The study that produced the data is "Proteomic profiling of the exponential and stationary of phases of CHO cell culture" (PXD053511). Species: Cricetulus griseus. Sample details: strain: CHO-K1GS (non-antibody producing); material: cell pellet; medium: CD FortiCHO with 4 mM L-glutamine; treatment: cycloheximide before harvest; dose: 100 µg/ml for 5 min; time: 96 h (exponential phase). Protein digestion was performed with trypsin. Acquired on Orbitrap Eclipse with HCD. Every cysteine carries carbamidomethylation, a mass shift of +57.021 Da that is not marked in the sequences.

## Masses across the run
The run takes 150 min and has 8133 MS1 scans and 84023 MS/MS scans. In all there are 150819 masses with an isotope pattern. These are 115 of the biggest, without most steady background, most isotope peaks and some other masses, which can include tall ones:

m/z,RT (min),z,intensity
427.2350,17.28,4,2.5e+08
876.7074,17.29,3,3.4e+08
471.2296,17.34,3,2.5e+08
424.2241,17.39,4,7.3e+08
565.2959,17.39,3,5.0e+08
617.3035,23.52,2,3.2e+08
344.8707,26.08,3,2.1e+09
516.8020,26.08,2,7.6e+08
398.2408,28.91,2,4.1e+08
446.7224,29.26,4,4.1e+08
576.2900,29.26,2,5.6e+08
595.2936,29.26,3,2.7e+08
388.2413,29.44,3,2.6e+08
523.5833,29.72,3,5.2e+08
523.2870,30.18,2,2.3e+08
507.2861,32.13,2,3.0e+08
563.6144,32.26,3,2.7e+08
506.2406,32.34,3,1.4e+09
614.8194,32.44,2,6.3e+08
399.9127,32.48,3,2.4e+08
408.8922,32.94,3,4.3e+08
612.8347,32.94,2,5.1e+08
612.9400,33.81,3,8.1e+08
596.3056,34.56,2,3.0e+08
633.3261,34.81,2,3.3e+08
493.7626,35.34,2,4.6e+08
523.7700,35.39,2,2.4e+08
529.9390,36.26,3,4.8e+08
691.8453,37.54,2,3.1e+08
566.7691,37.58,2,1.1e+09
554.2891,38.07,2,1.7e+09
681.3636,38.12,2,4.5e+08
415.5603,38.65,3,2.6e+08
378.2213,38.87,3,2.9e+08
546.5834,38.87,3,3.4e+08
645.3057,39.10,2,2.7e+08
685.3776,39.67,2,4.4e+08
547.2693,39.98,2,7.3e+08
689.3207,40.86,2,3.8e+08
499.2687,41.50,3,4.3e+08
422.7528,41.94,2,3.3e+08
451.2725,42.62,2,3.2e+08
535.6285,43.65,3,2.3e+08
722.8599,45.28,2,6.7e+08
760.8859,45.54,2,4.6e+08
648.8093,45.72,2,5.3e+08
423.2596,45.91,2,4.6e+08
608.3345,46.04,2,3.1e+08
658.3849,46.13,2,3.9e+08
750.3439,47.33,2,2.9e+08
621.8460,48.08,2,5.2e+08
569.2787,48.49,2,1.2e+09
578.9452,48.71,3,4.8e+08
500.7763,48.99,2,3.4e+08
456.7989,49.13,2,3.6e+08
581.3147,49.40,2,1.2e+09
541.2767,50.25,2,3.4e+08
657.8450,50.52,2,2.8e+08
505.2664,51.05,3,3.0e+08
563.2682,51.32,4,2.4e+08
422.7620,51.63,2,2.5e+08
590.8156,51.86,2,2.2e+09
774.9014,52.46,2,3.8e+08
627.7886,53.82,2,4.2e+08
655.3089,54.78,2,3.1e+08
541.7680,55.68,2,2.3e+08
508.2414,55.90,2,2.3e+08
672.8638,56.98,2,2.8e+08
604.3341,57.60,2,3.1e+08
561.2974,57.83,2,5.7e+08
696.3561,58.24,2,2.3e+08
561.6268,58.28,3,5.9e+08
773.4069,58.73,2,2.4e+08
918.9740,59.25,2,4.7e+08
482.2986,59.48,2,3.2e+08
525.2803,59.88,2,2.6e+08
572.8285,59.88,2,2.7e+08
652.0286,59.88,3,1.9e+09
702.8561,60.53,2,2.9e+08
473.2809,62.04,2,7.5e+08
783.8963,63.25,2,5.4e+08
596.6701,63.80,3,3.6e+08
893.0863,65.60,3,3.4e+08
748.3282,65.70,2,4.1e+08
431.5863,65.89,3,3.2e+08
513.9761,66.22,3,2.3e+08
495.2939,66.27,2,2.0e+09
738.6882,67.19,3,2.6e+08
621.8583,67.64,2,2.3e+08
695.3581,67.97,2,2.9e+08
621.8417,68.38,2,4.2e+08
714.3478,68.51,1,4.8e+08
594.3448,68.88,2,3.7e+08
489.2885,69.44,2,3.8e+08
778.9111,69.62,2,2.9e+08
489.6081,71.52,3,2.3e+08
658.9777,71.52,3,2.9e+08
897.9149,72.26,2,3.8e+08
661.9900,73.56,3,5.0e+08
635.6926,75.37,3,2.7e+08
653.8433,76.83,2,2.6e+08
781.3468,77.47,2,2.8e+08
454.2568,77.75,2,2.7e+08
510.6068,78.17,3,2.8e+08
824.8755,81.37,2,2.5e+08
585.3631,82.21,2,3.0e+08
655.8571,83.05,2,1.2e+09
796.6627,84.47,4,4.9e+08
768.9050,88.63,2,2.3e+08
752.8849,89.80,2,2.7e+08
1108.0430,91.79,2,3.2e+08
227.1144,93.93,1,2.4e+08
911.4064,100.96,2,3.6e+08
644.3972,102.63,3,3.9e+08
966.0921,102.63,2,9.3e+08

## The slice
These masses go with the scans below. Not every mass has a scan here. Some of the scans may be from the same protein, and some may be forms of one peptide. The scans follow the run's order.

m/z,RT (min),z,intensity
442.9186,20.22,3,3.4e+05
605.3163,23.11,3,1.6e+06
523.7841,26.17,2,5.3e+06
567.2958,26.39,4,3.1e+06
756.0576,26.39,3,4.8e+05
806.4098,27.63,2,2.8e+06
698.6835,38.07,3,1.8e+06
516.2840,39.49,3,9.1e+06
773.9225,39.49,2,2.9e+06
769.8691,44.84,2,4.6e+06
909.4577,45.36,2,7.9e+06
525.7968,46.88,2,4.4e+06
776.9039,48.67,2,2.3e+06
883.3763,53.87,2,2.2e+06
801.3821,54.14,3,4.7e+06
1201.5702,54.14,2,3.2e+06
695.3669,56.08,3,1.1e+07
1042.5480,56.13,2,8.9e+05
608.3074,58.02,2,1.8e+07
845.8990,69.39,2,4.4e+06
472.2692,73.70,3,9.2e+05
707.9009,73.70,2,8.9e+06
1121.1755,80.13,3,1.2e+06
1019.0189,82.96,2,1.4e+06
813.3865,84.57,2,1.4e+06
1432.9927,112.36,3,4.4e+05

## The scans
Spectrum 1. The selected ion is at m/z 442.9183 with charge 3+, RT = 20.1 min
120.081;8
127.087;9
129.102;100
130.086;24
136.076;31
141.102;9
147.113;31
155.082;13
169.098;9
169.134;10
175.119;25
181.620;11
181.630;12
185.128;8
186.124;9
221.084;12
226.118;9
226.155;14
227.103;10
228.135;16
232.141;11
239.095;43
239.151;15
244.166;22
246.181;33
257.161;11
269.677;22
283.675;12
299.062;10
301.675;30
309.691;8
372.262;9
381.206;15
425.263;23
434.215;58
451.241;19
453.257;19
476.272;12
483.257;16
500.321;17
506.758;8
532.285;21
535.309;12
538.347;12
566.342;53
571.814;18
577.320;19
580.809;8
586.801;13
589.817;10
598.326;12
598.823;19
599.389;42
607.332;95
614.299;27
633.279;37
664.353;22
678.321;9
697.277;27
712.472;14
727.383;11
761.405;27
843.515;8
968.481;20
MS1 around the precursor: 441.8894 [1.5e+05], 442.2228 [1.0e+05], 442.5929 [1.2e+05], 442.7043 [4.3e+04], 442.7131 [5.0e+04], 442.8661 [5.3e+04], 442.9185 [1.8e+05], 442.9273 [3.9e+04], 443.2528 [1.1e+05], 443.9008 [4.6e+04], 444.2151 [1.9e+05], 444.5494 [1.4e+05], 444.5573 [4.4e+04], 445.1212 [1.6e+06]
Sequence: IARPQPSTTEVK - very high
Assigned peaks: {"y1+ +K": 147.113, "y2+ +V": 246.181, "y4+ +TE": 476.272, "y5+ +T": 577.320, "y6+ +S": 664.353, "y7+ +P": 761.405, "y7++": 381.206, "y10++ +RPQ": 571.814, "y11++ +A": 607.332, "b2+ +IA": 185.128, "b5+ +RPQ": 566.342, "b5++": 283.675, "y1-H2O+": 129.102, "y1-NH3+": 130.086, "y11-H2O++": 598.326, "y11-NH3++": 598.823, "b10-H2O++": 532.285, "a5+": 538.347, "ARPQ internal": 453.257}
Apparently also in the isolation window: GKAPEMIVQKPK [z=3] - b2+ 186.124, y2+ 244.166, b3+ 257.161, y3+ 372.262, b5+ 483.257, y4+ 500.321, y5+ 599.389, b6+ 614.299, y6+ 712.472, b7+ 727.383, y7+ 843.515

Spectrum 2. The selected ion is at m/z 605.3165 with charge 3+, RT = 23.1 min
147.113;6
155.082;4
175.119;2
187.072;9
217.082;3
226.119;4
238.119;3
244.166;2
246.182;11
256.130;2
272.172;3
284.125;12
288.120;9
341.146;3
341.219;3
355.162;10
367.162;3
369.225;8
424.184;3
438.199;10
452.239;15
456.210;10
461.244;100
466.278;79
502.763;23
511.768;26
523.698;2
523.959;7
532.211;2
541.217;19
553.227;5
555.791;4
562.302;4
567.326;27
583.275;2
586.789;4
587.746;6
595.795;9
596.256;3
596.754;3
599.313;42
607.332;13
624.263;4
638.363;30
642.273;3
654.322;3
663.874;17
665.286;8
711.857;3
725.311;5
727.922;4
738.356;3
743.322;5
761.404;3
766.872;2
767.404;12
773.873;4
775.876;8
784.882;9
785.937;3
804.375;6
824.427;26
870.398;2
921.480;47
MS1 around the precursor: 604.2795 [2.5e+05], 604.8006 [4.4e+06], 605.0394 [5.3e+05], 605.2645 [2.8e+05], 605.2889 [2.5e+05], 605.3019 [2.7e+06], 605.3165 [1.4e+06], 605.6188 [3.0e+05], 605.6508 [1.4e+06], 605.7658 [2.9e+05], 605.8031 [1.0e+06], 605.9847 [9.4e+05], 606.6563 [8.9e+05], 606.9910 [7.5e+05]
Against scan 1, the neutral mass is about 487.19 Da heavier. Recurring here: scan 1's y1+, y2+, y7+ and y11++.
Sequence: EDDKIARPQPSTTEVK - high
Assigned peaks: {"y1+ +K": 147.113, "y2+ +V": 246.182, "y7+": 761.404, "y11++": 607.332, "y12++ +I": 663.874, "y13++ +K": 727.922, "y14+++ +D": 523.959, "y15+++ +D": 562.302, "b14++": 784.882, "b5-H2O+": 583.275, "b14-H2O++": 775.876, "a2+": 217.082, "parent-H2O+++": 599.313}

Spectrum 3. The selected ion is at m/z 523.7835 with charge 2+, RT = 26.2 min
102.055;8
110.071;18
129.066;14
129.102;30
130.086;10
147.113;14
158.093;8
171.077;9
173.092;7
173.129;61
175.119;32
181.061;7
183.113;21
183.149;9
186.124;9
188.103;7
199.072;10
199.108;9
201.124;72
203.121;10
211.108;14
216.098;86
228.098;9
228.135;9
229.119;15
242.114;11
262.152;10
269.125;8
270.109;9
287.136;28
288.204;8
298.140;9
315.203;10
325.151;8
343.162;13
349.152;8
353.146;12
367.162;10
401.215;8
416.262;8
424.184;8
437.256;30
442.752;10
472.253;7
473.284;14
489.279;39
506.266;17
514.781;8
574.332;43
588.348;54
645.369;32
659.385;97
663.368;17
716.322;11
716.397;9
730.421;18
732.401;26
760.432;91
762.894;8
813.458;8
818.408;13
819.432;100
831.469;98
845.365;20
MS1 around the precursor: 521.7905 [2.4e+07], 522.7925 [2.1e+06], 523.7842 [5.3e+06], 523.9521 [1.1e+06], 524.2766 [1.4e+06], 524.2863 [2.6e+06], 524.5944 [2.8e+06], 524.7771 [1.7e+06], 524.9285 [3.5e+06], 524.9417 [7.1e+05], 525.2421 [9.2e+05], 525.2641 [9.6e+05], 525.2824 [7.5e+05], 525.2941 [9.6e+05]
Sequence: TNATAVNISR - very high
Assigned peaks: {"y1+ +R": 175.119, "y2+ +S": 262.152, "y4+ +NI": 489.279, "y5+ +V": 588.348, "y6+ +A": 659.385, "y7+ +T": 760.432, "y8+ +A": 831.469, "b2+ +TN": 216.098, "b3+ +A": 287.136, "y1-NH3+": 158.093, "y4-NH3+": 472.253, "y8-H2O+": 813.458, "b2-NH3+": 199.072, "b3-H2O+": 269.125, "b3-NH3+": 270.109, "a2+": 188.103, "parent-H2O++": 514.781, "AT internal": 173.092, "IS-CO internal": 173.129, "IS-H2O internal": 183.113, "IS internal": 201.124, "NI internal": 228.135}

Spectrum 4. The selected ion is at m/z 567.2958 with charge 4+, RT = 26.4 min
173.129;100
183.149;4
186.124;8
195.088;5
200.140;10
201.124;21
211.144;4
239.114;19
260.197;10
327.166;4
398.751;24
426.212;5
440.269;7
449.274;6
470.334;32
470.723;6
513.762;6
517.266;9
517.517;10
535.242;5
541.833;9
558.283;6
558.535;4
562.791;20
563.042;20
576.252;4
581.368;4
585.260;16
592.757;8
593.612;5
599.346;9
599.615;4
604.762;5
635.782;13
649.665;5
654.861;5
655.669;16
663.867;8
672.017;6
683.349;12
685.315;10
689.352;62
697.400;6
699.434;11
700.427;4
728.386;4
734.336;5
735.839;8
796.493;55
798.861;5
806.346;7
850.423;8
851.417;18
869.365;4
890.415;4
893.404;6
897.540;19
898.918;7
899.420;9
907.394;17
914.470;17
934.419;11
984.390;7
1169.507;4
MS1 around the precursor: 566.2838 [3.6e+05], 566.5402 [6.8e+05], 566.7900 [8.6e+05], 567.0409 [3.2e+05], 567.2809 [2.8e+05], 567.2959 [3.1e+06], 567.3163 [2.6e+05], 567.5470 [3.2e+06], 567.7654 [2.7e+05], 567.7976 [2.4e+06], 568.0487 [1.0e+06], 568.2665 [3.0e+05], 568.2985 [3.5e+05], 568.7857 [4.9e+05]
Sequence: SITHKDEEEDGKTPTQPLLK - very high
Assigned peaks: {"y2+ +LK": 260.197, "y4+ +PL": 470.334, "y6+ +TQ": 699.434, "y7+ +P": 796.493, "y7++": 398.751, "y8+ +T": 897.540, "y8++": 449.274, "y10++ +GK": 541.833, "y11++ +D": 599.346, "y12++ +E": 663.867, "y13++ +E": 728.386, "y15++ +DE": 850.423, "y16++ +K": 914.470, "y17+++ +H": 655.669, "y18+++ +T": 689.352, "y18++++": 517.266, "b2+ +SI": 201.124, "b8++": 470.723, "b9++ +E": 535.242, "b10++ +D": 592.757, "b12++ +GK": 685.315, "b13++ +T": 735.839, "b16++ +PTQ": 898.918, "b16+++": 599.615, "y5-NH3+": 581.368, "y8-H2O++": 440.269, "y12-H2O++": 654.861, "a2+": 173.129, "parent-H2O++++": 562.791, "parent-NH3++++": 563.042, "PL-CO internal": 183.149, "GK internal": 186.124, "PL internal": 211.144, "TH internal": 239.114, "PTQ internal": 327.166, "y18++++ 13C": 517.517, "b16++ 13C": 899.420}

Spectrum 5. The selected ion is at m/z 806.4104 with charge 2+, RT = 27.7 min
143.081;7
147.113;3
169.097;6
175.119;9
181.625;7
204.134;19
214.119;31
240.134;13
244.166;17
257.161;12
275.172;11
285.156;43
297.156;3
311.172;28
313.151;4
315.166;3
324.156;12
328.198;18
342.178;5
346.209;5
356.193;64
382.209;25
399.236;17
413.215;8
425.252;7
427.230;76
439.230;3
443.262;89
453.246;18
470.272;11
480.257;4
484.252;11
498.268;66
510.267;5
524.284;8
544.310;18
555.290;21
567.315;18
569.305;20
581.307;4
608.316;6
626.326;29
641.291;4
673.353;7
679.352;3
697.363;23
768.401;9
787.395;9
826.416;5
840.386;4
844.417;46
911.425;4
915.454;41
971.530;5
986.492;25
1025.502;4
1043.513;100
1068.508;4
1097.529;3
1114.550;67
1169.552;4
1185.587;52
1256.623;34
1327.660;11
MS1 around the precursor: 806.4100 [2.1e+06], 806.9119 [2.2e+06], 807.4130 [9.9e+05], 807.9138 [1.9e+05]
Sequence: AAAAAAAAGAAGNETPAAGK - very high
Assigned peaks: {"y1+ +K": 147.113, "y2+ +G": 204.134, "y3+ +A": 275.172, "y4+ +A": 346.209, "y5+ +P": 443.262, "y6+ +T": 544.310, "y7+ +E": 673.353, "y8+ +N": 787.395, "y9+ +G": 844.417, "y10+ +A": 915.454, "y11+ +A": 986.492, "y12+ +G": 1043.513, "y13+ +A": 1114.550, "y14+ +A": 1185.587, "y15+ +A": 1256.623, "y16+ +A": 1327.660, "b2+ +AA": 143.081, "b3+ +A": 214.119, "b4+ +A": 285.156, "b5+ +A": 356.193, "b6+ +A": 427.230, "b7+ +A": 498.268, "b8+ +A": 569.305, "b9+ +G": 626.326, "b10+ +A": 697.363, "b11+ +A": 768.401, "b14+ +GNE": 1068.508, "b15+ +T": 1169.552, "y3-H2O+": 257.161, "y4-H2O+": 328.198, "y12-H2O+": 1025.502, "y13-NH3+": 1097.529, "b7-H2O+": 480.257, "b9-H2O+": 608.316, "b10-H2O+": 679.352, "a6+": 399.236, "a7+": 470.272, "PA internal": 169.097, "PAA internal": 240.134, "PAAG internal": 297.156}

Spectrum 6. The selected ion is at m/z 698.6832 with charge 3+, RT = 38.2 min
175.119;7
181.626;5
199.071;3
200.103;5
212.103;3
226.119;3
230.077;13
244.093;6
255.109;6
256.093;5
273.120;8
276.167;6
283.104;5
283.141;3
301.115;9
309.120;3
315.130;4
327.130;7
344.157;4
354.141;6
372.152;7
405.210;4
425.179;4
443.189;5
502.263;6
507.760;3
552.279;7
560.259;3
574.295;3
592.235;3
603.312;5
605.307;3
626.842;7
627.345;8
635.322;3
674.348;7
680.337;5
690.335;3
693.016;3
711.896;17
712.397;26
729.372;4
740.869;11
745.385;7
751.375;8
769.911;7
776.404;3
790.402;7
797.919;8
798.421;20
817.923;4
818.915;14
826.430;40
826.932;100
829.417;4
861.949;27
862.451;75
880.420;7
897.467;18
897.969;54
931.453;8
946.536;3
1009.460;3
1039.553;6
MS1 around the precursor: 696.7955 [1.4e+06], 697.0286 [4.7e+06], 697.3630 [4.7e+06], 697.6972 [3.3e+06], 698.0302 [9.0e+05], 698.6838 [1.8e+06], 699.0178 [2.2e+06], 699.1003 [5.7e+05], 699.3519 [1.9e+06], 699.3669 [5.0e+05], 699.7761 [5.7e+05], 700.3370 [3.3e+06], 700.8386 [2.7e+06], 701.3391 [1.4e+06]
Sequence: GDGAAAGGDGLGRPLGPTPSQSR - very high
Assigned peaks: {"y1+ +R": 175.119, "y5+": 574.295, "y8+ +GPT": 829.417, "y10+ +PL": 1039.553, "y12++ +GR": 626.842, "y14++ +GL": 711.896, "y16++ +GD": 797.919, "y17++ +G": 826.430, "y18++ +A": 861.949, "y19++ +A": 897.467, "b3+ +GDG": 230.077, "b4+ +A": 301.115, "b5+ +A": 372.152, "b6+ +A": 443.189, "y17-NH3++": 817.923, "b4-H2O+": 283.104, "b5-H2O+": 354.141, "b6-H2O+": 425.179, "a4+": 273.120, "a5+": 344.157, "GAA internal": 200.103, "DGA internal": 244.093, "DGAA internal": 315.130, "y12++ 13C": 627.345, "y14++ 13C": 712.397}

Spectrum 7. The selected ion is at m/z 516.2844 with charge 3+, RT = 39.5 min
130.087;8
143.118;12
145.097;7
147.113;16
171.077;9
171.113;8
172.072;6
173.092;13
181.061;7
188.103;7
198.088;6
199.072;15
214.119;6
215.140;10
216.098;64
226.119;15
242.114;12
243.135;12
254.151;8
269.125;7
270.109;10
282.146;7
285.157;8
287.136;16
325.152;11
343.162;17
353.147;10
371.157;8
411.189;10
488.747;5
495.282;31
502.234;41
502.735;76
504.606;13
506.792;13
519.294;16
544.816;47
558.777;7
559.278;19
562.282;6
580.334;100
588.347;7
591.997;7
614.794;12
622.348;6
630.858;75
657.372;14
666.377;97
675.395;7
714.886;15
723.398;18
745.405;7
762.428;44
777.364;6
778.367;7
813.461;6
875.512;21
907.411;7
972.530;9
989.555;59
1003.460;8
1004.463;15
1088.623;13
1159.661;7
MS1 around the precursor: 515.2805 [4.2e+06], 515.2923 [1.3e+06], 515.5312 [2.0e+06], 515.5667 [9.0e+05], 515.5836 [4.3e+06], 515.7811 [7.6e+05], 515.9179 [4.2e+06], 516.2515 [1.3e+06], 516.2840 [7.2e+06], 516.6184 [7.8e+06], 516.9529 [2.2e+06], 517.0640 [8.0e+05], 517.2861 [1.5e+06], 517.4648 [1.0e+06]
Relative to scan 3, this peptide measures about 500.28 Da heavier. Recurring here: that scan's b2+ and b3+. Moved by the same mass: that scan's y1+ to 675.395 (y5+ here), y2+ to 762.428 (y6+ here), y4+ to 989.555 (y8+ here), y5+ to 1088.623 (y9+ here), y6+ to 1159.661 (y10+ here).
Sequence: TNATAVNISRPFQK - very high
Assigned peaks: {"y1+ +K": 147.113, "y4+ +PFQ": 519.294, "y5+ +R": 675.395, "y6+ +S": 762.428, "y7+ +I": 875.512, "y8+ +N": 989.555, "y8++": 495.282, "y9+ +V": 1088.623, "y9++": 544.816, "y10+ +A": 1159.661, "y10++": 580.334, "y11++ +T": 630.858, "y12++ +A": 666.377, "y13++ +N": 723.398, "b2+ +TN": 216.098, "b3+ +A": 287.136, "y1-NH3+": 130.087, "y6-NH3+": 745.405, "y8-NH3+": 972.530, "y11-NH3++": 622.348, "y12-H2O++": 657.372, "y13-NH3++": 714.886, "b2-H2O+": 198.088, "b2-NH3+": 199.072, "b3-H2O+": 269.125, "b3-NH3+": 270.109, "b4-NH3+": 371.157, "a2+": 188.103, "AV-CO internal": 143.118, "AT-CO internal": 145.097, "AV internal": 171.113, "AT internal": 173.092, "VN internal": 214.119, "AVN internal": 285.157}

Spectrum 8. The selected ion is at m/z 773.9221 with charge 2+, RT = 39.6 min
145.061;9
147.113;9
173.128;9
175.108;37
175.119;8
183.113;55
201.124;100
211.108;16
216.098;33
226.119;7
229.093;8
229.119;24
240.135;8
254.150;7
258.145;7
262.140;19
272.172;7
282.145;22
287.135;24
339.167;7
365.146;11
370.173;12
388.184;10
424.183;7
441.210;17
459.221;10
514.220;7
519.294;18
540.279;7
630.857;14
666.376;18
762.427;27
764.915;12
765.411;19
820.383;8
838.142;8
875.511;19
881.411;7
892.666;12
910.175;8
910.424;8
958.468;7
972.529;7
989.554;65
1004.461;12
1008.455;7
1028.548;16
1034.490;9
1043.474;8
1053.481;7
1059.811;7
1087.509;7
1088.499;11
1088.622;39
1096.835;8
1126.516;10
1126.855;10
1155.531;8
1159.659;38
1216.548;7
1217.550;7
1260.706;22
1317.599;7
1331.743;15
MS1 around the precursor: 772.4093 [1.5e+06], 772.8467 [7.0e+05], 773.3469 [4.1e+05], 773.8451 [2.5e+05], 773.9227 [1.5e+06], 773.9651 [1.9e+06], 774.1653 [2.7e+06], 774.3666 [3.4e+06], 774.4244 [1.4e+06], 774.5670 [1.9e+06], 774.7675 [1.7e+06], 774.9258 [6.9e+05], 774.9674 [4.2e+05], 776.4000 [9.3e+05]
The same neutral mass as scan 7, at another charge and at about the same time. Shared peaks include that scan's y4+, y6+, y7+, y8+, y9+, y10+, y11++ and y12++.
Sequence: TNATAVNISRPFQK - very high
Assigned peaks: {"y1+ +K": 147.113, "y4+ +PFQ": 519.294, "y6+ +SR": 762.427, "y7+ +I": 875.511, "y8+ +N": 989.554, "y9+ +V": 1088.622, "y10+ +A": 1159.659, "y11+ +T": 1260.706, "y11++": 630.857, "y12+ +A": 1331.743, "y12++": 666.376, "b2+ +TN": 216.098, "b3+ +A": 287.135, "b4+ +T": 388.184, "b5+ +A": 459.221, "b10+": 1028.548, "y2-NH3+": 258.145, "y8-NH3+": 972.529, "b4-H2O+": 370.173, "b5-H2O+": 441.210, "b6-H2O+": 540.279, "parent-H2O++": 764.915, "parent-NH3++": 765.411, "IS-CO internal": 173.128, "IS-H2O internal": 183.113, "IS internal": 201.124}

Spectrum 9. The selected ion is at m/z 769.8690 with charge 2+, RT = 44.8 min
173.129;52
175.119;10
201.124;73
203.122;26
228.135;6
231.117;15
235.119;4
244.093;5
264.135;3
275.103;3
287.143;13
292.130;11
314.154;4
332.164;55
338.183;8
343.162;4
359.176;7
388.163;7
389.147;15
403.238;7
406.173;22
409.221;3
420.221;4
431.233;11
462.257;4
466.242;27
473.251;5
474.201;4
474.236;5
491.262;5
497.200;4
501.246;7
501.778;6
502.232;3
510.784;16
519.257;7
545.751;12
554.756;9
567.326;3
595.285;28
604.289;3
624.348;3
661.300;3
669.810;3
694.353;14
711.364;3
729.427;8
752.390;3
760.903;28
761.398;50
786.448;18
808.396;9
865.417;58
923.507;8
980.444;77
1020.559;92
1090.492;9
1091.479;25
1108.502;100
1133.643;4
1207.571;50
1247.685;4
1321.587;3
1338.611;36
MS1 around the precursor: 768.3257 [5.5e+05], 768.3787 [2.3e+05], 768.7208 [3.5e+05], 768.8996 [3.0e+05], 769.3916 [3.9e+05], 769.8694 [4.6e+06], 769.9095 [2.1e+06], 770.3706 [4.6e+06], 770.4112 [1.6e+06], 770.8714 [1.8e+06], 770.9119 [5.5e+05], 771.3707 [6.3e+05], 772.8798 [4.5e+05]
Sequence: TVMVQDGNVEGAYR - very high
Assigned peaks: {"y1+ +R": 175.119, "y2+ +Y": 338.183, "y3+ +A": 409.221, "y4+ +G": 466.242, "y5+ +E": 595.285, "y6+ +V": 694.353, "y7+ +N": 808.396, "y8+ +G": 865.417, "y9+ +D": 980.444, "y10+ +Q": 1108.502, "y10++": 554.756, "y11+ +V": 1207.571, "y11++": 604.289, "y12+ +M": 1338.611, "y12++": 669.810, "b2+ +TV": 201.124, "b3+ +M": 332.164, "b4+ +V": 431.233, "y10-H2O+": 1090.492, "y10-NH3+": 1091.479, "y10-H2O++": 545.751, "y12-NH3+": 1321.587, "y12-NH3++": 661.300, "b3-H2O+": 314.154, "a2+": 173.129, "a4+": 403.238, "VM-CO internal": 203.122, "VQ internal": 228.135, "VM internal": 231.117, "QD internal": 244.093, "VQD internal": 343.162, "MVQ internal": 359.176, "MVQD internal": 474.201}
Apparently also in the isolation window: QYNIPHGPIVGSTR [z=2] - b2+ 292.130, b3+ 406.173, y4+ 420.221, b4+ 519.257, y7+ 729.427, y8+ 786.448, y9+ 923.507, y10+ 1020.559, y11+ 1133.643, y12+ 1247.685

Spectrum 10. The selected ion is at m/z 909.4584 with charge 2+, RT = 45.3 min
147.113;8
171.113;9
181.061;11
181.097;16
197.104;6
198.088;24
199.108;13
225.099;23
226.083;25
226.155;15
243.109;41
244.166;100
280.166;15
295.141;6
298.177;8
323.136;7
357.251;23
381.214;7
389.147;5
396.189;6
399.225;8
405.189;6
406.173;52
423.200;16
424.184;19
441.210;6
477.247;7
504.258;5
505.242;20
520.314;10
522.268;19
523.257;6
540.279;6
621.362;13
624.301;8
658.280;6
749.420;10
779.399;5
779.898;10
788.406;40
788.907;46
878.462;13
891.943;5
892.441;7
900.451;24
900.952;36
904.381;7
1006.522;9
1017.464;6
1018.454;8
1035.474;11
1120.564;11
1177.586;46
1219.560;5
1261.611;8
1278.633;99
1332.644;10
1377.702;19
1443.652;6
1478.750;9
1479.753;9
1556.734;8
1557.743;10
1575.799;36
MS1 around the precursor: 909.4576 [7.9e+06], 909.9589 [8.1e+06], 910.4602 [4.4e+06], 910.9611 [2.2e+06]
Sequence: QNPTVTGNQEQTYLPK - very high
Assigned peaks: {"y1+ +K": 147.113, "y2+ +P": 244.166, "y3+ +L": 357.251, "y4+ +Y": 520.314, "y5+ +T": 621.362, "y6+ +Q": 749.420, "y7+ +E": 878.462, "y8+ +Q": 1006.522, "y9+ +N": 1120.564, "y10+ +G": 1177.586, "y11+ +T": 1278.633, "y12+ +V": 1377.702, "y13+ +T": 1478.750, "y14+ +P": 1575.799, "y14++": 788.406, "b2+ +QN": 243.109, "b4+ +PT": 441.210, "b5+ +V": 540.279, "y2-H2O+": 226.155, "y11-NH3+": 1261.611, "y14-H2O++": 779.399, "y14-NH3++": 779.898, "b2-H2O+": 225.099, "b2-NH3+": 226.083, "b3-NH3+": 323.136, "b4-H2O+": 423.200, "b4-NH3+": 424.184, "b5-H2O+": 522.268, "b5-NH3+": 523.257, "b6-NH3+": 624.301, "b13-H2O+": 1443.652, "b14-H2O+": 1556.734, "parent-H2O++": 900.451, "PT-CO internal": 171.113, "PT-H2O internal": 181.097, "PT internal": 199.108, "PTV-H2O internal": 280.166, "PTV internal": 298.177, "PTVT internal": 399.225, "y14++ 13C": 788.907, "parent-H2O++ 13C": 900.952, "y13+ 13C": 1479.753, "b14-H2O+ 13C": 1557.743}

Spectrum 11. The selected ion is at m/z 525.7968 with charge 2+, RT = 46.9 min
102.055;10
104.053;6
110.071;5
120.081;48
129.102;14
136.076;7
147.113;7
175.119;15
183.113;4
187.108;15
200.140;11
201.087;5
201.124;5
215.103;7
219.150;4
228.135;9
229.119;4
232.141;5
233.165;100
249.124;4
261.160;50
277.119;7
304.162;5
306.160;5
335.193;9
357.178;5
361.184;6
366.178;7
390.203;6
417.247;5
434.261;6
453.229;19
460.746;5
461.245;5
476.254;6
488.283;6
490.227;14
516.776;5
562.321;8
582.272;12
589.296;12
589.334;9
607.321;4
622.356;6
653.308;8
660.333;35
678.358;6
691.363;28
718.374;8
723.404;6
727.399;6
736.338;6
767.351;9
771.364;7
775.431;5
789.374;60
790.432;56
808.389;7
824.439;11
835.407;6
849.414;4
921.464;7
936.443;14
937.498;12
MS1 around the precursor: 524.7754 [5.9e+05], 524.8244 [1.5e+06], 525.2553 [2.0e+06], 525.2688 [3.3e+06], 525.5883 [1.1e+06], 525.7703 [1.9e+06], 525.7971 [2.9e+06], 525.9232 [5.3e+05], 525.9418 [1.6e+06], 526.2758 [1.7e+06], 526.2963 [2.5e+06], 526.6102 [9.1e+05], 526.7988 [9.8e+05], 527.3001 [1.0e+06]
Sequence: LFVEQVTSK - very high
Assigned peaks: {"y1+ +K": 147.113, "y3+ +TS": 335.193, "y4+ +V": 434.261, "y5+ +Q": 562.321, "y6+ +E": 691.363, "y7+ +V": 790.432, "y8+ +F": 937.498, "b2+ +LF": 261.160, "y1-H2O+": 129.102, "a2+": 233.165, "VT-H2O internal": 183.113, "QV-CO internal": 200.140, "VT internal": 201.124, "QV internal": 228.135, "VE internal": 229.119, "VEQ internal": 357.178, "imm. E": 102.055, "imm. F": 120.081}

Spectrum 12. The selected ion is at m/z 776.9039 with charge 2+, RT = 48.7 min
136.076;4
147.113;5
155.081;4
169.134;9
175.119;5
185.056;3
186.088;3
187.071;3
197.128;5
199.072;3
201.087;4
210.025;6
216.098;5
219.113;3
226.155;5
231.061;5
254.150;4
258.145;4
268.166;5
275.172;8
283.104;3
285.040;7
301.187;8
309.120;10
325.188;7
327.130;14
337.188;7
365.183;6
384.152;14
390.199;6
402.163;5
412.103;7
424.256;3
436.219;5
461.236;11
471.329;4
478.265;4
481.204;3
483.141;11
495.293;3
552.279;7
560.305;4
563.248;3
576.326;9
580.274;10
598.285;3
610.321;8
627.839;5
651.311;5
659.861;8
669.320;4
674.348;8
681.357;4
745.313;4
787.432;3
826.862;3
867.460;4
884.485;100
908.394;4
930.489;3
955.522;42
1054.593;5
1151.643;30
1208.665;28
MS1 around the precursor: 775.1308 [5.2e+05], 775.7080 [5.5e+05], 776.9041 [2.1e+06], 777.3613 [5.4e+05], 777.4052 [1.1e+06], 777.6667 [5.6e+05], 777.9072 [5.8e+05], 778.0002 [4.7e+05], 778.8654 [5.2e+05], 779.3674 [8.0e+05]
Sequence: ESQGPVAPLNVADQK - very high
Assigned peaks: {"y1+ +K": 147.113, "y2+ +Q": 275.172, "y3+ +D": 390.199, "y4+ +A": 461.236, "y5+ +V": 560.305, "y6+ +N": 674.348, "y7+ +L": 787.432, "y8+ +P": 884.485, "y9+ +A": 955.522, "y9++": 478.265, "y10+ +V": 1054.593, "y11+ +P": 1151.643, "y11++": 576.326, "y12+ +G": 1208.665, "b4+": 402.163, "b6+ +PV": 598.285, "b7+ +A": 669.320, "y2-NH3+": 258.145, "y8-NH3+": 867.460, "y13-H2O++": 659.861, "b2-H2O+": 199.072, "b3-H2O+": 327.130, "b4-H2O+": 384.152, "b5-H2O+": 481.204, "b6-H2O+": 580.274, "b7-H2O+": 651.311, "GP internal": 155.081, "PV-CO internal": 169.134, "QG internal": 186.088, "AD internal": 187.071, "PV internal": 197.128, "SQ internal": 216.098, "GPV internal": 254.150, "PVA internal": 268.166, "PLN internal": 325.188, "PLNV internal": 424.256, "PLNVA internal": 495.293, "PLNVAD internal": 610.321}

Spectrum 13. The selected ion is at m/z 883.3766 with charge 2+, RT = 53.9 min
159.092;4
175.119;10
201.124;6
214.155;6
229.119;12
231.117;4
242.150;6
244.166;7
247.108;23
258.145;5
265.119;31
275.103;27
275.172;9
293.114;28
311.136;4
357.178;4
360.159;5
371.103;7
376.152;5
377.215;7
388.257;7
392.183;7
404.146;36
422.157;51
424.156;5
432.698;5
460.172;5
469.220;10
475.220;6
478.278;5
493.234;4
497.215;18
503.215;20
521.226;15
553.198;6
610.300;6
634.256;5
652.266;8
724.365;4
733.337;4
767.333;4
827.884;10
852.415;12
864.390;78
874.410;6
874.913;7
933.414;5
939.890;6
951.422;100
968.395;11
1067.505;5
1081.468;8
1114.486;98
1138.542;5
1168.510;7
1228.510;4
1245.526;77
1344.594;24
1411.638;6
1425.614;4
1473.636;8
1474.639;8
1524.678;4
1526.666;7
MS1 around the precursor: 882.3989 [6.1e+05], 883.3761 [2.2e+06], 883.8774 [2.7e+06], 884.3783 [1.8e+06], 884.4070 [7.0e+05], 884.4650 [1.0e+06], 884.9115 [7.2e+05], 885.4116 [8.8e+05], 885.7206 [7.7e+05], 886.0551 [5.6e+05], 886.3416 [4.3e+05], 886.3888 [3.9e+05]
Sequence: EYEVMYSPTCETTR - very high
Assigned peaks: {"y1+ +R": 175.119, "y3+ +TT": 377.215, "y6+ +TCE": 767.333, "y7+ +P": 864.390, "y7++": 432.698, "y8+ +S": 951.422, "y9+ +Y": 1114.486, "y10+ +M": 1245.526, "y11+ +V": 1344.594, "y12+ +E": 1473.636, "b2+ +EY": 293.114, "b3+ +E": 422.157, "b4+ +V": 521.226, "b5+ +M": 652.266, "y8-H2O+": 933.414, "y10-NH3+": 1228.510, "b2-H2O+": 275.103, "b3-H2O+": 404.146, "b4-H2O+": 503.215, "b5-H2O+": 634.256, "a2+": 265.119, "a4+": 493.234, "EV-CO internal": 201.124, "EV internal": 229.119, "VM internal": 231.117, "EVM internal": 360.159, "YEV internal": 392.183, "y12+ 13C": 1474.639}

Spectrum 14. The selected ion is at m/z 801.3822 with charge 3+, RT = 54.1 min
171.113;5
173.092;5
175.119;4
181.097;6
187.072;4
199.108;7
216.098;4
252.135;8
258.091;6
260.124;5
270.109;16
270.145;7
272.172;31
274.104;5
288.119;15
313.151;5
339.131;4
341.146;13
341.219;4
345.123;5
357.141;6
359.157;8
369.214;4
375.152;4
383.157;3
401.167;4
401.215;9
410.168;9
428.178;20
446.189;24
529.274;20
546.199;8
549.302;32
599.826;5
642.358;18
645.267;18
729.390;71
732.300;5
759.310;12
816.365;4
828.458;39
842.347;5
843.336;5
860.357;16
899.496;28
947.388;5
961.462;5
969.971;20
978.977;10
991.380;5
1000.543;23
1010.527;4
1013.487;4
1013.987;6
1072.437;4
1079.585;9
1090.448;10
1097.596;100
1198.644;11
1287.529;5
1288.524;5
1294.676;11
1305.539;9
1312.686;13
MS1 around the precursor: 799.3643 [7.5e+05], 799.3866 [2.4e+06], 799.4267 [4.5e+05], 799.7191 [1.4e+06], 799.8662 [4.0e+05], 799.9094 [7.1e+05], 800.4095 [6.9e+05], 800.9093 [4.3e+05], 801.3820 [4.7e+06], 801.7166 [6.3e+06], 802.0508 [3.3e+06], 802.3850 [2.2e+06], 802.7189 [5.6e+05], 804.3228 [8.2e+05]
Sequence: ADTASPCSSNVNTPTAVSLQEPR - very high
Assigned peaks: {"y1+ +R": 175.119, "y2+ +P": 272.172, "y3+ +E": 401.215, "y4+ +Q": 529.274, "y5+ +L": 642.358, "y6+ +S": 729.390, "y7+ +V": 828.458, "y8+ +A": 899.496, "y9+ +T": 1000.543, "y10+ +P": 1097.596, "y10++": 549.302, "y11+ +T": 1198.644, "y11++": 599.826, "y12+ +N": 1312.686, "y18++": 978.977, "b2+ +AD": 187.072, "b3+ +T": 288.119, "b4+ +A": 359.157, "b5+ +S": 446.189, "b10+": 991.380, "b11+ +V": 1090.448, "b13+ +NT": 1305.539, "y10-H2O+": 1079.585, "y12-H2O+": 1294.676, "y18-H2O++": 969.971, "y19-H2O++": 1013.487, "y19-NH3++": 1013.987, "b3-H2O+": 270.109, "b4-H2O+": 341.146, "b5-H2O+": 428.178, "b11-H2O+": 1072.437, "b13-H2O+": 1287.529, "b13-NH3+": 1288.524, "a3+": 260.124, "AV internal": 171.113, "TA internal": 173.092, "TP-H2O internal": 181.097, "TP internal": 199.108, "NT internal": 216.098, "PTA-H2O internal": 252.135, "PC internal": 258.091, "PTA internal": 270.145, "NTP internal": 313.151, "SPC internal": 345.123, "PTAV internal": 369.214, "DTAS internal": 375.152, "PCSSN internal": 546.199, "PCSSNV internal": 645.267}

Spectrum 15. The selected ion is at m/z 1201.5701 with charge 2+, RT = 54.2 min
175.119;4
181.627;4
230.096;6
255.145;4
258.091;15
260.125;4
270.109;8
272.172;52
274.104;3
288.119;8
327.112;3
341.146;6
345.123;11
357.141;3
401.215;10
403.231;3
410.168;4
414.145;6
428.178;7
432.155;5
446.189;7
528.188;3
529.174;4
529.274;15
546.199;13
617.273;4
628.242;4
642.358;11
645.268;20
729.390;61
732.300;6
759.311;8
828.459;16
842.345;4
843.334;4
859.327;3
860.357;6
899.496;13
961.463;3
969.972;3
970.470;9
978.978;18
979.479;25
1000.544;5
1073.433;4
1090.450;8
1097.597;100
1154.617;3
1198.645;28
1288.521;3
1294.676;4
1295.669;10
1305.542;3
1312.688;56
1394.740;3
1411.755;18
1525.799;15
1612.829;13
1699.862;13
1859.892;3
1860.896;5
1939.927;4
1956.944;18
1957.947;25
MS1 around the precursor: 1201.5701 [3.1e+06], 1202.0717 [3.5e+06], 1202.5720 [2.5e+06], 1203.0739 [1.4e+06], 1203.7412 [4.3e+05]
Same neutral mass as scan 14, at another charge and at about the same time. The peaks in common include scan 14's y6+, y7+, y8+, y9+, y10+, y11+, y12+ and y18++.
Sequence: ADTASPCSSNVNTPTAVSLQEPR - very high
Assigned peaks: {"y1+ +R": 175.119, "y2+ +P": 272.172, "y3+ +E": 401.215, "y4+ +Q": 529.274, "y5+ +L": 642.358, "y6+ +S": 729.390, "y7+ +V": 828.459, "y8+ +A": 899.496, "y9+ +T": 1000.544, "y10+ +P": 1097.597, "y11+ +T": 1198.645, "y12+ +N": 1312.688, "y13+ +V": 1411.755, "y14+ +N": 1525.799, "y15+ +S": 1612.829, "y16+ +S": 1699.862, "y17+ +C": 1859.892, "y18+ +P": 1956.944, "y18++": 978.978, "b3+ +ADT": 288.119, "b5+ +AS": 446.189, "b11+": 1090.450, "b13+ +NT": 1305.542, "y2-NH3+": 255.145, "y12-H2O+": 1294.676, "y12-NH3+": 1295.669, "y13-NH3+": 1394.740, "y18-NH3+": 1939.927, "y18-H2O++": 969.972, "y18-NH3++": 970.470, "b3-H2O+": 270.109, "b4-H2O+": 341.146, "b5-H2O+": 428.178, "b9-H2O+": 859.327, "b13-NH3+": 1288.521, "a3+": 260.125, "PC-CO internal": 230.096, "PC internal": 258.091, "SPC-H2O internal": 327.112, "SPC internal": 345.123, "SPCS internal": 432.155, "PCSSN internal": 546.199, "PCSSNV internal": 645.268, "y18++ 13C": 979.479, "y17+ 13C": 1860.896, "y18+ 13C": 1957.947}

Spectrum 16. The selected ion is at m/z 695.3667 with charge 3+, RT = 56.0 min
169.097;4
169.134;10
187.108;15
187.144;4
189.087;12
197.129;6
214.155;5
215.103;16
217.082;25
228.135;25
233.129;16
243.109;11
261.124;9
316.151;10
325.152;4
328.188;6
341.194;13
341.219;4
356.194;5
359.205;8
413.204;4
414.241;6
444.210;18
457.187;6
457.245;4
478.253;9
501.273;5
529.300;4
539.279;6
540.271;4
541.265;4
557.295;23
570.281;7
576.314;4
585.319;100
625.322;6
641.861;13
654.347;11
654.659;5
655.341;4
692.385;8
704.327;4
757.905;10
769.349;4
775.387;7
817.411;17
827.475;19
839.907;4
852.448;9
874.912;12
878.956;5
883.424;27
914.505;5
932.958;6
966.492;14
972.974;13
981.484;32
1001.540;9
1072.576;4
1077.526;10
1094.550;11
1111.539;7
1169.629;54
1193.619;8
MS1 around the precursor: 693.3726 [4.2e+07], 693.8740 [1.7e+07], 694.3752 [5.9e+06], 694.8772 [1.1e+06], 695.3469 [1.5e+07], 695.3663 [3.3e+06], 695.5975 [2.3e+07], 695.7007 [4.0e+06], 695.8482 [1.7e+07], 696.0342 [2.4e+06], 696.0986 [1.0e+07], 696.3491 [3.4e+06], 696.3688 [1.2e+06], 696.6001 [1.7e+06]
Sequence: DVINQMTIPASSPATAKPSR - very high
Assigned peaks: {"y3+ +PSR": 359.205, "y8+": 827.475, "y8++": 414.241, "y9+ +S": 914.505, "y10+ +S": 1001.540, "y10++": 501.273, "y11+ +A": 1072.576, "y12+ +P": 1169.629, "y12++": 585.319, "y13++ +I": 641.861, "y14++ +T": 692.385, "y15++ +M": 757.905, "y17++ +NQ": 878.956, "b2+ +DV": 215.103, "b3+ +I": 328.188, "y3-H2O+": 341.194, "y12-H2O++": 576.314, "a2+": 187.108, "PA internal": 169.097, "IN internal": 228.135, "NQ internal": 243.109, "INQ internal": 356.194}
Apparently also in the isolation window: SEVQIPYPVSENNQVQNGVAFHHGK [z=4] - b2+ 217.082, b3+ 316.151, b4+ 444.210, y4+ 478.253, b5+ 557.295, y5+ 625.322, b6+ 654.347, b7+ 817.411, y8+ 852.448, y9+ 966.492, y10+ 1094.550, y11+ 1193.619

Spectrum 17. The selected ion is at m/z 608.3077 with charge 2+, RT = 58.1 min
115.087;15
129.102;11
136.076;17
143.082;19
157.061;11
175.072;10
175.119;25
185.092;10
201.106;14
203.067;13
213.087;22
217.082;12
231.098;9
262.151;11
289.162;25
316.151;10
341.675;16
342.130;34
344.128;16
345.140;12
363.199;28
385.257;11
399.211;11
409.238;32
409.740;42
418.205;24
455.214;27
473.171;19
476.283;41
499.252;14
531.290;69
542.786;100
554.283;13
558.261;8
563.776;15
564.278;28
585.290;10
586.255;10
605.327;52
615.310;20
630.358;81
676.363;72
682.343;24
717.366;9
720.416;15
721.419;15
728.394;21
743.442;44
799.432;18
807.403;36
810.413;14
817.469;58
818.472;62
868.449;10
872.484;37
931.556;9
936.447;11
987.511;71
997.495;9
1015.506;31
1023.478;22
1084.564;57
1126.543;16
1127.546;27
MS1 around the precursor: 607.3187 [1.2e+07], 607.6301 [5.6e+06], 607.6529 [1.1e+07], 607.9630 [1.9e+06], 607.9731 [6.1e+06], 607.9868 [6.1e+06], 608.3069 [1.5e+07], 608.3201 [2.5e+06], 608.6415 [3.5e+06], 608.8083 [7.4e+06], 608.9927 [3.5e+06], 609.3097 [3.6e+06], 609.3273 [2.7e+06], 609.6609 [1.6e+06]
Sequence: MPDELVLENR - very high
Assigned peaks: {"y1+ +R": 175.119, "y2+ +N": 289.162, "y3+ +E": 418.205, "y4+ +L": 531.290, "y5+ +V": 630.358, "y6+ +L": 743.442, "y7+ +E": 872.484, "y8+ +D": 987.511, "y9+ +P": 1084.564, "y9++": 542.786, "b3+ +MPD": 344.128, "b4+ +E": 473.171, "b5+ +L": 586.255, "b9-H2O+": 1023.478, "a2+": 201.106, "a5+": 558.261, "PDE internal": 342.130, "PDEL internal": 455.214, "PDELV internal": 554.283}
Apparently also in the isolation window: AASDIAMTELPPTHPIR [z=3] - b2+ 143.082, b4+ 345.140, y3+ 385.257, y6+ 720.416, y7+ 817.469

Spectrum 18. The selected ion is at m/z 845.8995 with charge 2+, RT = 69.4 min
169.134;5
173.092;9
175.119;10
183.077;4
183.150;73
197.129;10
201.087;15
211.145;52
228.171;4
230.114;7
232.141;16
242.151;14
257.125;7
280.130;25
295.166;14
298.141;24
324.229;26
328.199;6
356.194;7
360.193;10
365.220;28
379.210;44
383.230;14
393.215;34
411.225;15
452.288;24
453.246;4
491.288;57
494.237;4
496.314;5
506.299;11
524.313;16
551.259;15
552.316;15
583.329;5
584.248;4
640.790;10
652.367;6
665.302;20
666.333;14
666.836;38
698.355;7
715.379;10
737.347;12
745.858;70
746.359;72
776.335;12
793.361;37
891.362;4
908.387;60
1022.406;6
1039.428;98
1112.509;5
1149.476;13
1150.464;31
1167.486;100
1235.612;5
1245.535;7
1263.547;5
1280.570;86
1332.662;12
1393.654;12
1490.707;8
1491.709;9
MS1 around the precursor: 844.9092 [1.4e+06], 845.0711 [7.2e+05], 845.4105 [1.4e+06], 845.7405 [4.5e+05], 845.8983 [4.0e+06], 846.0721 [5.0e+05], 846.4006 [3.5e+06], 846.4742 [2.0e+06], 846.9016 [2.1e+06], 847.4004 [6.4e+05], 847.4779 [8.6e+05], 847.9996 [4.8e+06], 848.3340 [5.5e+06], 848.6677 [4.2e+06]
Sequence: EAPILQMDQNGDFGR - very high
Assigned peaks: {"y1+ +R": 175.119, "y2+ +G": 232.141, "y3+ +F": 379.210, "y4+ +D": 494.237, "y5+ +G": 551.259, "y6+ +N": 665.302, "y7+ +Q": 793.361, "y8+ +D": 908.387, "y9+ +M": 1039.428, "y10+ +Q": 1167.486, "y10++": 584.248, "y11+ +L": 1280.570, "y11++": 640.790, "y12+ +I": 1393.654, "y13+ +P": 1490.707, "y13++": 745.858, "b2+ +EA": 201.087, "b3+ +P": 298.141, "b4+ +I": 411.225, "b5+ +L": 524.313, "b6+ +Q": 652.367, "y7-NH3+": 776.335, "y8-NH3+": 891.362, "y9-NH3+": 1022.406, "y10-H2O+": 1149.476, "y10-NH3+": 1150.464, "y11-NH3+": 1263.547, "y13-NH3++": 737.347, "b2-H2O+": 183.077, "b3-H2O+": 280.130, "b4-H2O+": 393.215, "b5-H2O+": 506.299, "a2+": 173.092, "a4+": 383.230, "a5+": 496.314, "PI-CO internal": 183.150, "PI internal": 211.145, "LQ internal": 242.151, "PIL internal": 324.229, "PILQ internal": 452.288, "PILQM internal": 583.329, "PILQMD internal": 698.355, "y13++ 13C": 746.359, "y13+ 13C": 1491.709}

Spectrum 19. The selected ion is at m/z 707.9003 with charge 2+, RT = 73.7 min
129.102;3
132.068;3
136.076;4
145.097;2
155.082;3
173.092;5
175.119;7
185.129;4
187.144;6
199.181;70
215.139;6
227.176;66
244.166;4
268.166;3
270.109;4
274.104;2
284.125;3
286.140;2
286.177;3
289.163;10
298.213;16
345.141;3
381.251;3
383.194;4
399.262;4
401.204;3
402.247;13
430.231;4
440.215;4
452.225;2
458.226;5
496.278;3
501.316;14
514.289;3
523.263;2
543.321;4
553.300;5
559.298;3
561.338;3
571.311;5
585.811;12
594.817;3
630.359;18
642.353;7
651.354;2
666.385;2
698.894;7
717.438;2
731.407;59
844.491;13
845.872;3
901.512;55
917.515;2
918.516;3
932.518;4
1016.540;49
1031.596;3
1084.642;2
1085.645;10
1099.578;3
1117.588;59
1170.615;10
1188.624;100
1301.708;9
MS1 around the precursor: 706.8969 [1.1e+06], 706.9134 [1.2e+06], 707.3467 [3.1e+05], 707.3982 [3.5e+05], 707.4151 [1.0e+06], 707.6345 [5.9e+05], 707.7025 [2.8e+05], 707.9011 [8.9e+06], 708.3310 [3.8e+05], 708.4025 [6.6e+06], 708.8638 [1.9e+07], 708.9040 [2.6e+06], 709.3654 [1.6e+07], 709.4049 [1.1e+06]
Sequence: ILATDGLTEVINR - very high
Assigned peaks: {"y1+ +R": 175.119, "y2+ +N": 289.163, "y3+ +I": 402.247, "y4+ +V": 501.316, "y5+ +E": 630.359, "y6+ +T": 731.407, "y7+ +L": 844.491, "y8+ +G": 901.512, "y9+ +D": 1016.540, "y10+ +T": 1117.588, "y10++": 559.298, "y11+ +A": 1188.624, "y11++": 594.817, "y12+ +L": 1301.708, "y12++": 651.354, "b2+ +IL": 227.176, "b3+ +A": 298.213, "b4+ +T": 399.262, "b5+ +D": 514.289, "b6+ +G": 571.311, "y10-H2O+": 1099.578, "y11-H2O+": 1170.615, "y11-H2O++": 585.811, "y12-H2O++": 642.353, "b4-H2O+": 381.251, "b5-H2O+": 496.278, "b6-H2O+": 553.300, "b7-H2O+": 666.385, "a2+": 199.181, "parent-H2O++": 698.894, "AT-CO internal": 145.097, "AT-H2O internal": 155.082, "AT internal": 173.092, "LA internal": 185.129, "LT-CO internal": 187.144, "LT internal": 215.139, "LAT-H2O internal": 268.166, "TDG internal": 274.104, "DGL internal": 286.140, "LAT internal": 286.177, "ATDG internal": 345.141, "LATD internal": 401.204}

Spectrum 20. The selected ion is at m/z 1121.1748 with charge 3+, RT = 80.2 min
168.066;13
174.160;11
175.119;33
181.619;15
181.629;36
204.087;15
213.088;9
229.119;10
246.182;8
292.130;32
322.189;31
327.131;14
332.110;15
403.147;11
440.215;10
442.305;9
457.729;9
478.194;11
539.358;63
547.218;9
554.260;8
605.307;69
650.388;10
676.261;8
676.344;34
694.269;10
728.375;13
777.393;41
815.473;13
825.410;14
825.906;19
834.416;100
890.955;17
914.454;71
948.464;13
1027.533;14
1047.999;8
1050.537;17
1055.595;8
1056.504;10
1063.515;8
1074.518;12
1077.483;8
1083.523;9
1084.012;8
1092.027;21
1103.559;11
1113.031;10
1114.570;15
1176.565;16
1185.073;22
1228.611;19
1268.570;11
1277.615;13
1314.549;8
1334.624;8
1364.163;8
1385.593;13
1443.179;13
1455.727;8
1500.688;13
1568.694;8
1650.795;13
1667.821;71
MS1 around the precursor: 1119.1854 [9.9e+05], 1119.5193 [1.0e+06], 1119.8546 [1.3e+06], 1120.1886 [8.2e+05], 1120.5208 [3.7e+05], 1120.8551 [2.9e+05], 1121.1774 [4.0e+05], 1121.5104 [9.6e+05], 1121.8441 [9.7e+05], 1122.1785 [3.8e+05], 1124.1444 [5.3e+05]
Sequence: AGYADSENGQWATDDIPDNLNSIHTAPGEFR - very high
Assigned peaks: {"y1+ +R": 175.119, "y2+ +F": 322.189, "y5+ +PGE": 605.307, "y6+ +A": 676.344, "y7+ +T": 777.393, "y8+ +H": 914.454, "y8++": 457.729, "y9+ +I": 1027.533, "y10+ +S": 1114.570, "y11+ +N": 1228.611, "y13+ +NL": 1455.727, "y13++": 728.375, "y15+ +PD": 1667.821, "y15++": 834.416, "y16++ +I": 890.955, "y17++ +D": 948.464, "y19++ +TD": 1056.504, "y20++ +A": 1092.027, "y21++ +W": 1185.073, "y23++ +GQ": 1277.615, "y24++ +N": 1334.624, "b3+ +AGY": 292.130, "b5+ +AD": 478.194, "b7+ +SE": 694.269, "y15-NH3+": 1650.795, "y15-H2O++": 825.410, "y15-NH3++": 825.906, "y19-NH3++": 1047.999, "y20-NH3++": 1083.523, "y21-NH3++": 1176.565, "b6-H2O+": 547.218, "b7-H2O+": 676.261, "PD internal": 213.088, "DI internal": 229.119, "PDN internal": 327.131, "DSE internal": 332.110, "ADSE internal": 403.147, "IPDN internal": 440.215, "PDNLN internal": 554.260}

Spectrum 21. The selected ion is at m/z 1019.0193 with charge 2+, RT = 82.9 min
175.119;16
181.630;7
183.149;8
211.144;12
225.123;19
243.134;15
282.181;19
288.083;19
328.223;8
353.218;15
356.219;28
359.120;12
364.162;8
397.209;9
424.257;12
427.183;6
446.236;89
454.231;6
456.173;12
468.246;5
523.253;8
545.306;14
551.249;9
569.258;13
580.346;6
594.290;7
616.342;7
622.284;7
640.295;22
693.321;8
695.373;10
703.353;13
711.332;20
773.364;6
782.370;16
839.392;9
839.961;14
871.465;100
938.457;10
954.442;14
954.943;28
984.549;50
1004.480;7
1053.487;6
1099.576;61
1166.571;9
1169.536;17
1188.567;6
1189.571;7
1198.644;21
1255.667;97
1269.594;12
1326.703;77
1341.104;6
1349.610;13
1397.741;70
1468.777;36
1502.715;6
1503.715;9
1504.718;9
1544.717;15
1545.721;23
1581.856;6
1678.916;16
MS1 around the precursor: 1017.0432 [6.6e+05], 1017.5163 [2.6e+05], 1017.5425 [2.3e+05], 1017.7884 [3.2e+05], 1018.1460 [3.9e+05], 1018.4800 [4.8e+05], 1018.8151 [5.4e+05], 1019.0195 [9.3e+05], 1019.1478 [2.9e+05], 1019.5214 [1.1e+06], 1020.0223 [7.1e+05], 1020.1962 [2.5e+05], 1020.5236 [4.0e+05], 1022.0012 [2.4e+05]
Sequence: DGDAPLAAAGVDLPGTAVPSSR - very high
Assigned peaks: {"y1+ +R": 175.119, "y4+ +PSS": 446.236, "y5+ +V": 545.306, "y6+ +A": 616.342, "y9+ +PGT": 871.465, "y10+ +L": 984.549, "y11+ +D": 1099.576, "y12+ +V": 1198.644, "y13+ +G": 1255.667, "y14+ +A": 1326.703, "y15+ +A": 1397.741, "y16+ +A": 1468.777, "y17+ +L": 1581.856, "y18+ +P": 1678.916, "y18++": 839.961, "b3+ +DGD": 288.083, "b4+ +A": 359.120, "b5+ +P": 456.173, "b6+ +L": 569.258, "b7+ +A": 640.295, "b8+ +A": 711.332, "b9+ +A": 782.370, "b10+ +G": 839.392, "b11+ +V": 938.457, "b12+ +D": 1053.487, "b13+ +L": 1166.571, "b6-H2O+": 551.249, "b7-H2O+": 622.284, "b8-H2O+": 693.321, "PL-CO internal": 183.149, "PL internal": 211.144, "APL internal": 282.181, "APLA internal": 353.218, "DAPL internal": 397.209, "PLAAA internal": 424.257}

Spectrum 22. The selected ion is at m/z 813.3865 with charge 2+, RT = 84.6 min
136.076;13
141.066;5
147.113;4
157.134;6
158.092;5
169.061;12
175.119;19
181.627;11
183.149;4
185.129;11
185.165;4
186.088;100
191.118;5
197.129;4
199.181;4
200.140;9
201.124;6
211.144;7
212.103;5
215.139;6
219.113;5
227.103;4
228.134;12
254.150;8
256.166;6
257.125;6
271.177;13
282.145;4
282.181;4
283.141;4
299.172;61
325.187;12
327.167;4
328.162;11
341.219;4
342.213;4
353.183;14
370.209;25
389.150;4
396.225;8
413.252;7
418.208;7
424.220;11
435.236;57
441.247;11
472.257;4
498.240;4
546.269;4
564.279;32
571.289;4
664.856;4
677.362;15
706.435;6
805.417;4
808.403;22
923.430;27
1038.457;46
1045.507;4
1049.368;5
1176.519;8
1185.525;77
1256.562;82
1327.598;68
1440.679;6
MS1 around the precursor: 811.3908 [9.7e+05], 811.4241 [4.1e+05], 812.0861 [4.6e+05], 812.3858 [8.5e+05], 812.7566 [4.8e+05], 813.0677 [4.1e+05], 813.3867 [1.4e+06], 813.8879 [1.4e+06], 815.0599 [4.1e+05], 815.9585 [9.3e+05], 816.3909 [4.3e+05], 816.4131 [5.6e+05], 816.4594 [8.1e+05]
Sequence: ANIAAFDDMIEPYR - very high
Assigned peaks: {"y1+ +R": 175.119, "y3+ +PY": 435.236, "y4+ +E": 564.279, "y5+ +I": 677.362, "y6+ +M": 808.403, "y7+ +D": 923.430, "y8+ +D": 1038.457, "y9+ +F": 1185.525, "y10+ +A": 1256.562, "y11+ +A": 1327.598, "y12+ +I": 1440.679, "b2+ +AN": 186.088, "b3+ +I": 299.172, "b4+ +A": 370.209, "b5+ +A": 441.247, "y3-NH3+": 418.208, "y4-H2O+": 546.269, "b2-NH3+": 169.061, "b3-NH3+": 282.145, "b4-NH3+": 353.183, "b5-NH3+": 424.220, "b6-NH3+": 571.289, "a2+": 158.092, "a3+": 271.177, "a4+": 342.213, "a5+": 413.252, "IA-CO internal": 157.134, "IA internal": 185.129, "AF-CO internal": 191.118, "NI-CO internal": 200.140, "AF internal": 219.113, "EP internal": 227.103, "NI internal": 228.134, "IAA internal": 256.166, "imm. Y": 136.076}

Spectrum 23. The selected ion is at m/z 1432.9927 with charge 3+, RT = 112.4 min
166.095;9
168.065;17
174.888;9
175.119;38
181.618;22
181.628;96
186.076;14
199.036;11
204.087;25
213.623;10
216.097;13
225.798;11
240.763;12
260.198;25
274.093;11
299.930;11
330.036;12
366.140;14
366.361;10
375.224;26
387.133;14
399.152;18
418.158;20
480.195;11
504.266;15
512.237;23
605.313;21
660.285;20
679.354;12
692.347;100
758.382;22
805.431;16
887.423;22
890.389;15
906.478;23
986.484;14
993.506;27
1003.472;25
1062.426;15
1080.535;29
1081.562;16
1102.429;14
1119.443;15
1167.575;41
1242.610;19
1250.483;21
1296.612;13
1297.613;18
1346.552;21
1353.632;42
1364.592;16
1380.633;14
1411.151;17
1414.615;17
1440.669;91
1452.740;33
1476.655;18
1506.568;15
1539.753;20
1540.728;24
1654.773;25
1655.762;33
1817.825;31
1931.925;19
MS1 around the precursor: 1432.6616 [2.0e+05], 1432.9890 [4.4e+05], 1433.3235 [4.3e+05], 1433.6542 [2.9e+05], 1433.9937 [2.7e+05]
Sequence: NTSDIEESADGMILGPEDLSYQIYDVSGESSSTISTEDLK at M+1 - very high
Assigned peaks: {"y2+ +LK": 260.198, "y3+ +D": 375.224, "y4+ +E": 504.266, "y5+ +T": 605.313, "y6+ +S": 692.347, "y7+ +I": 805.431, "y8+ +T": 906.478, "y9+ +S": 993.506, "y10+ +S": 1080.535, "y11+ +S": 1167.575, "y12+ +E": 1296.612, "y13+ +G": 1353.632, "y14+ +S": 1440.669, "y15+ +V": 1539.753, "y16+ +D": 1654.773, "y17+ +Y": 1817.825, "b2+ +NT": 216.097, "b4+ +SD": 418.158, "b6+ +IE": 660.285, "b10+": 1062.426, "b11+ +G": 1119.443, "b12+ +M": 1250.483, "b14+ +IL": 1476.655, "b11-NH3+": 1102.429, "b13-NH3+": 1346.552, "GPED internal": 399.152, "y12+ 13C": 1297.613, "y16+ 13C": 1655.762}

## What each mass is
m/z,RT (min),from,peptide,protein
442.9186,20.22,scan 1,IARPQPSTTEVK,Larp4
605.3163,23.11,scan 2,EDDKIARPQPSTTEVK,Larp4
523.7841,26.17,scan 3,TNATAVNISR,Larp4
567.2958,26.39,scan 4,SITHKDEEEDGKTPTQPLLK,Slc12a2
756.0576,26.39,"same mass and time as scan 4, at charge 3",SITHKDEEEDGKTPTQPLLK,Slc12a2
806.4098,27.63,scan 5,AAAAAAAAGAAGNETPAAGK,Slc12a2
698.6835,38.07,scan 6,GDGAAAGGDGLGRPLGPTPSQSR,Slc12a2
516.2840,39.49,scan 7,TNATAVNISRPFQK,Larp4
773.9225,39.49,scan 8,TNATAVNISRPFQK,Larp4
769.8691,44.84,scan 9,TVMVQDGNVEGAYR,28S ribosomal protein S21 (G3H2V9)
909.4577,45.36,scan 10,QNPTVTGNQEQTYLPK,Larp4
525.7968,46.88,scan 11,LFVEQVTSK,Larp4
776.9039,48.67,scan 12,ESQGPVAPLNVADQK,Slc12a2
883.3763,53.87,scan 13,EYEVMYSPTCETTR,Larp4
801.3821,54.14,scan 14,ADTASPCSSNVNTPTAVSLQEPR,Larp4
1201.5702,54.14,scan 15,ADTASPCSSNVNTPTAVSLQEPR,Larp4
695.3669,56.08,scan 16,DVINQMTIPASSPATAKPSR,Larp4
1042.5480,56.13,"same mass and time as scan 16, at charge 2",DVINQMTIPASSPATAKPSR,Larp4
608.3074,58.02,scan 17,MPDELVLENR,Larp4
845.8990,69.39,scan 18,EAPILQMDQNGDFGR,Larp4
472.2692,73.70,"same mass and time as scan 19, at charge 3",ILATDGLTEVINR,28S ribosomal protein S21 (G3H2V9)
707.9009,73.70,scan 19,ILATDGLTEVINR,28S ribosomal protein S21 (G3H2V9)
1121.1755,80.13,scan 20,AGYADSENGQWATDDIPDNLNSIHTAPGEFR,Adar
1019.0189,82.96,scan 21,DGDAPLAAAGVDLPGTAVPSSR,Slc12a2
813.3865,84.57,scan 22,ANIAAFDDMIEPYR,Slc12a2
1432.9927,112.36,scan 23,NTSDIEESADGMILGPEDLSYQIYDVSGESSSTISTEDLK at M+1,Larp4

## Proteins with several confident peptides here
- Scans 1, 2, 3, 7, 8, 10, 11, 13, 14, 15, 16, 17, 18 and 23: 12 peptides of La-related protein 4 isoform X2 (Larp4, A0A9J7JC52). These scans cover residues 3-11, 64-117, 356-369, 410-440, 453-468, 491-500 and 571-613 of its 722 residues.
- Scans 4, 5, 6, 12, 21 and 22: 6 peptides of Solute carrier family 12 member 2 isoform X2 (Slc12a2, A0A8C2MVG7). These scans cover residues 18-39, 54-76, 89-108, 957-976, 978-992 and 1084-1097 of its 1197 residues.
- Scans 9 and 19: 2 peptides of 28S ribosomal protein S21 (LOC100762230, G3H2V9). These scans cover residues 11-24 and 29-41 of its 87 residues.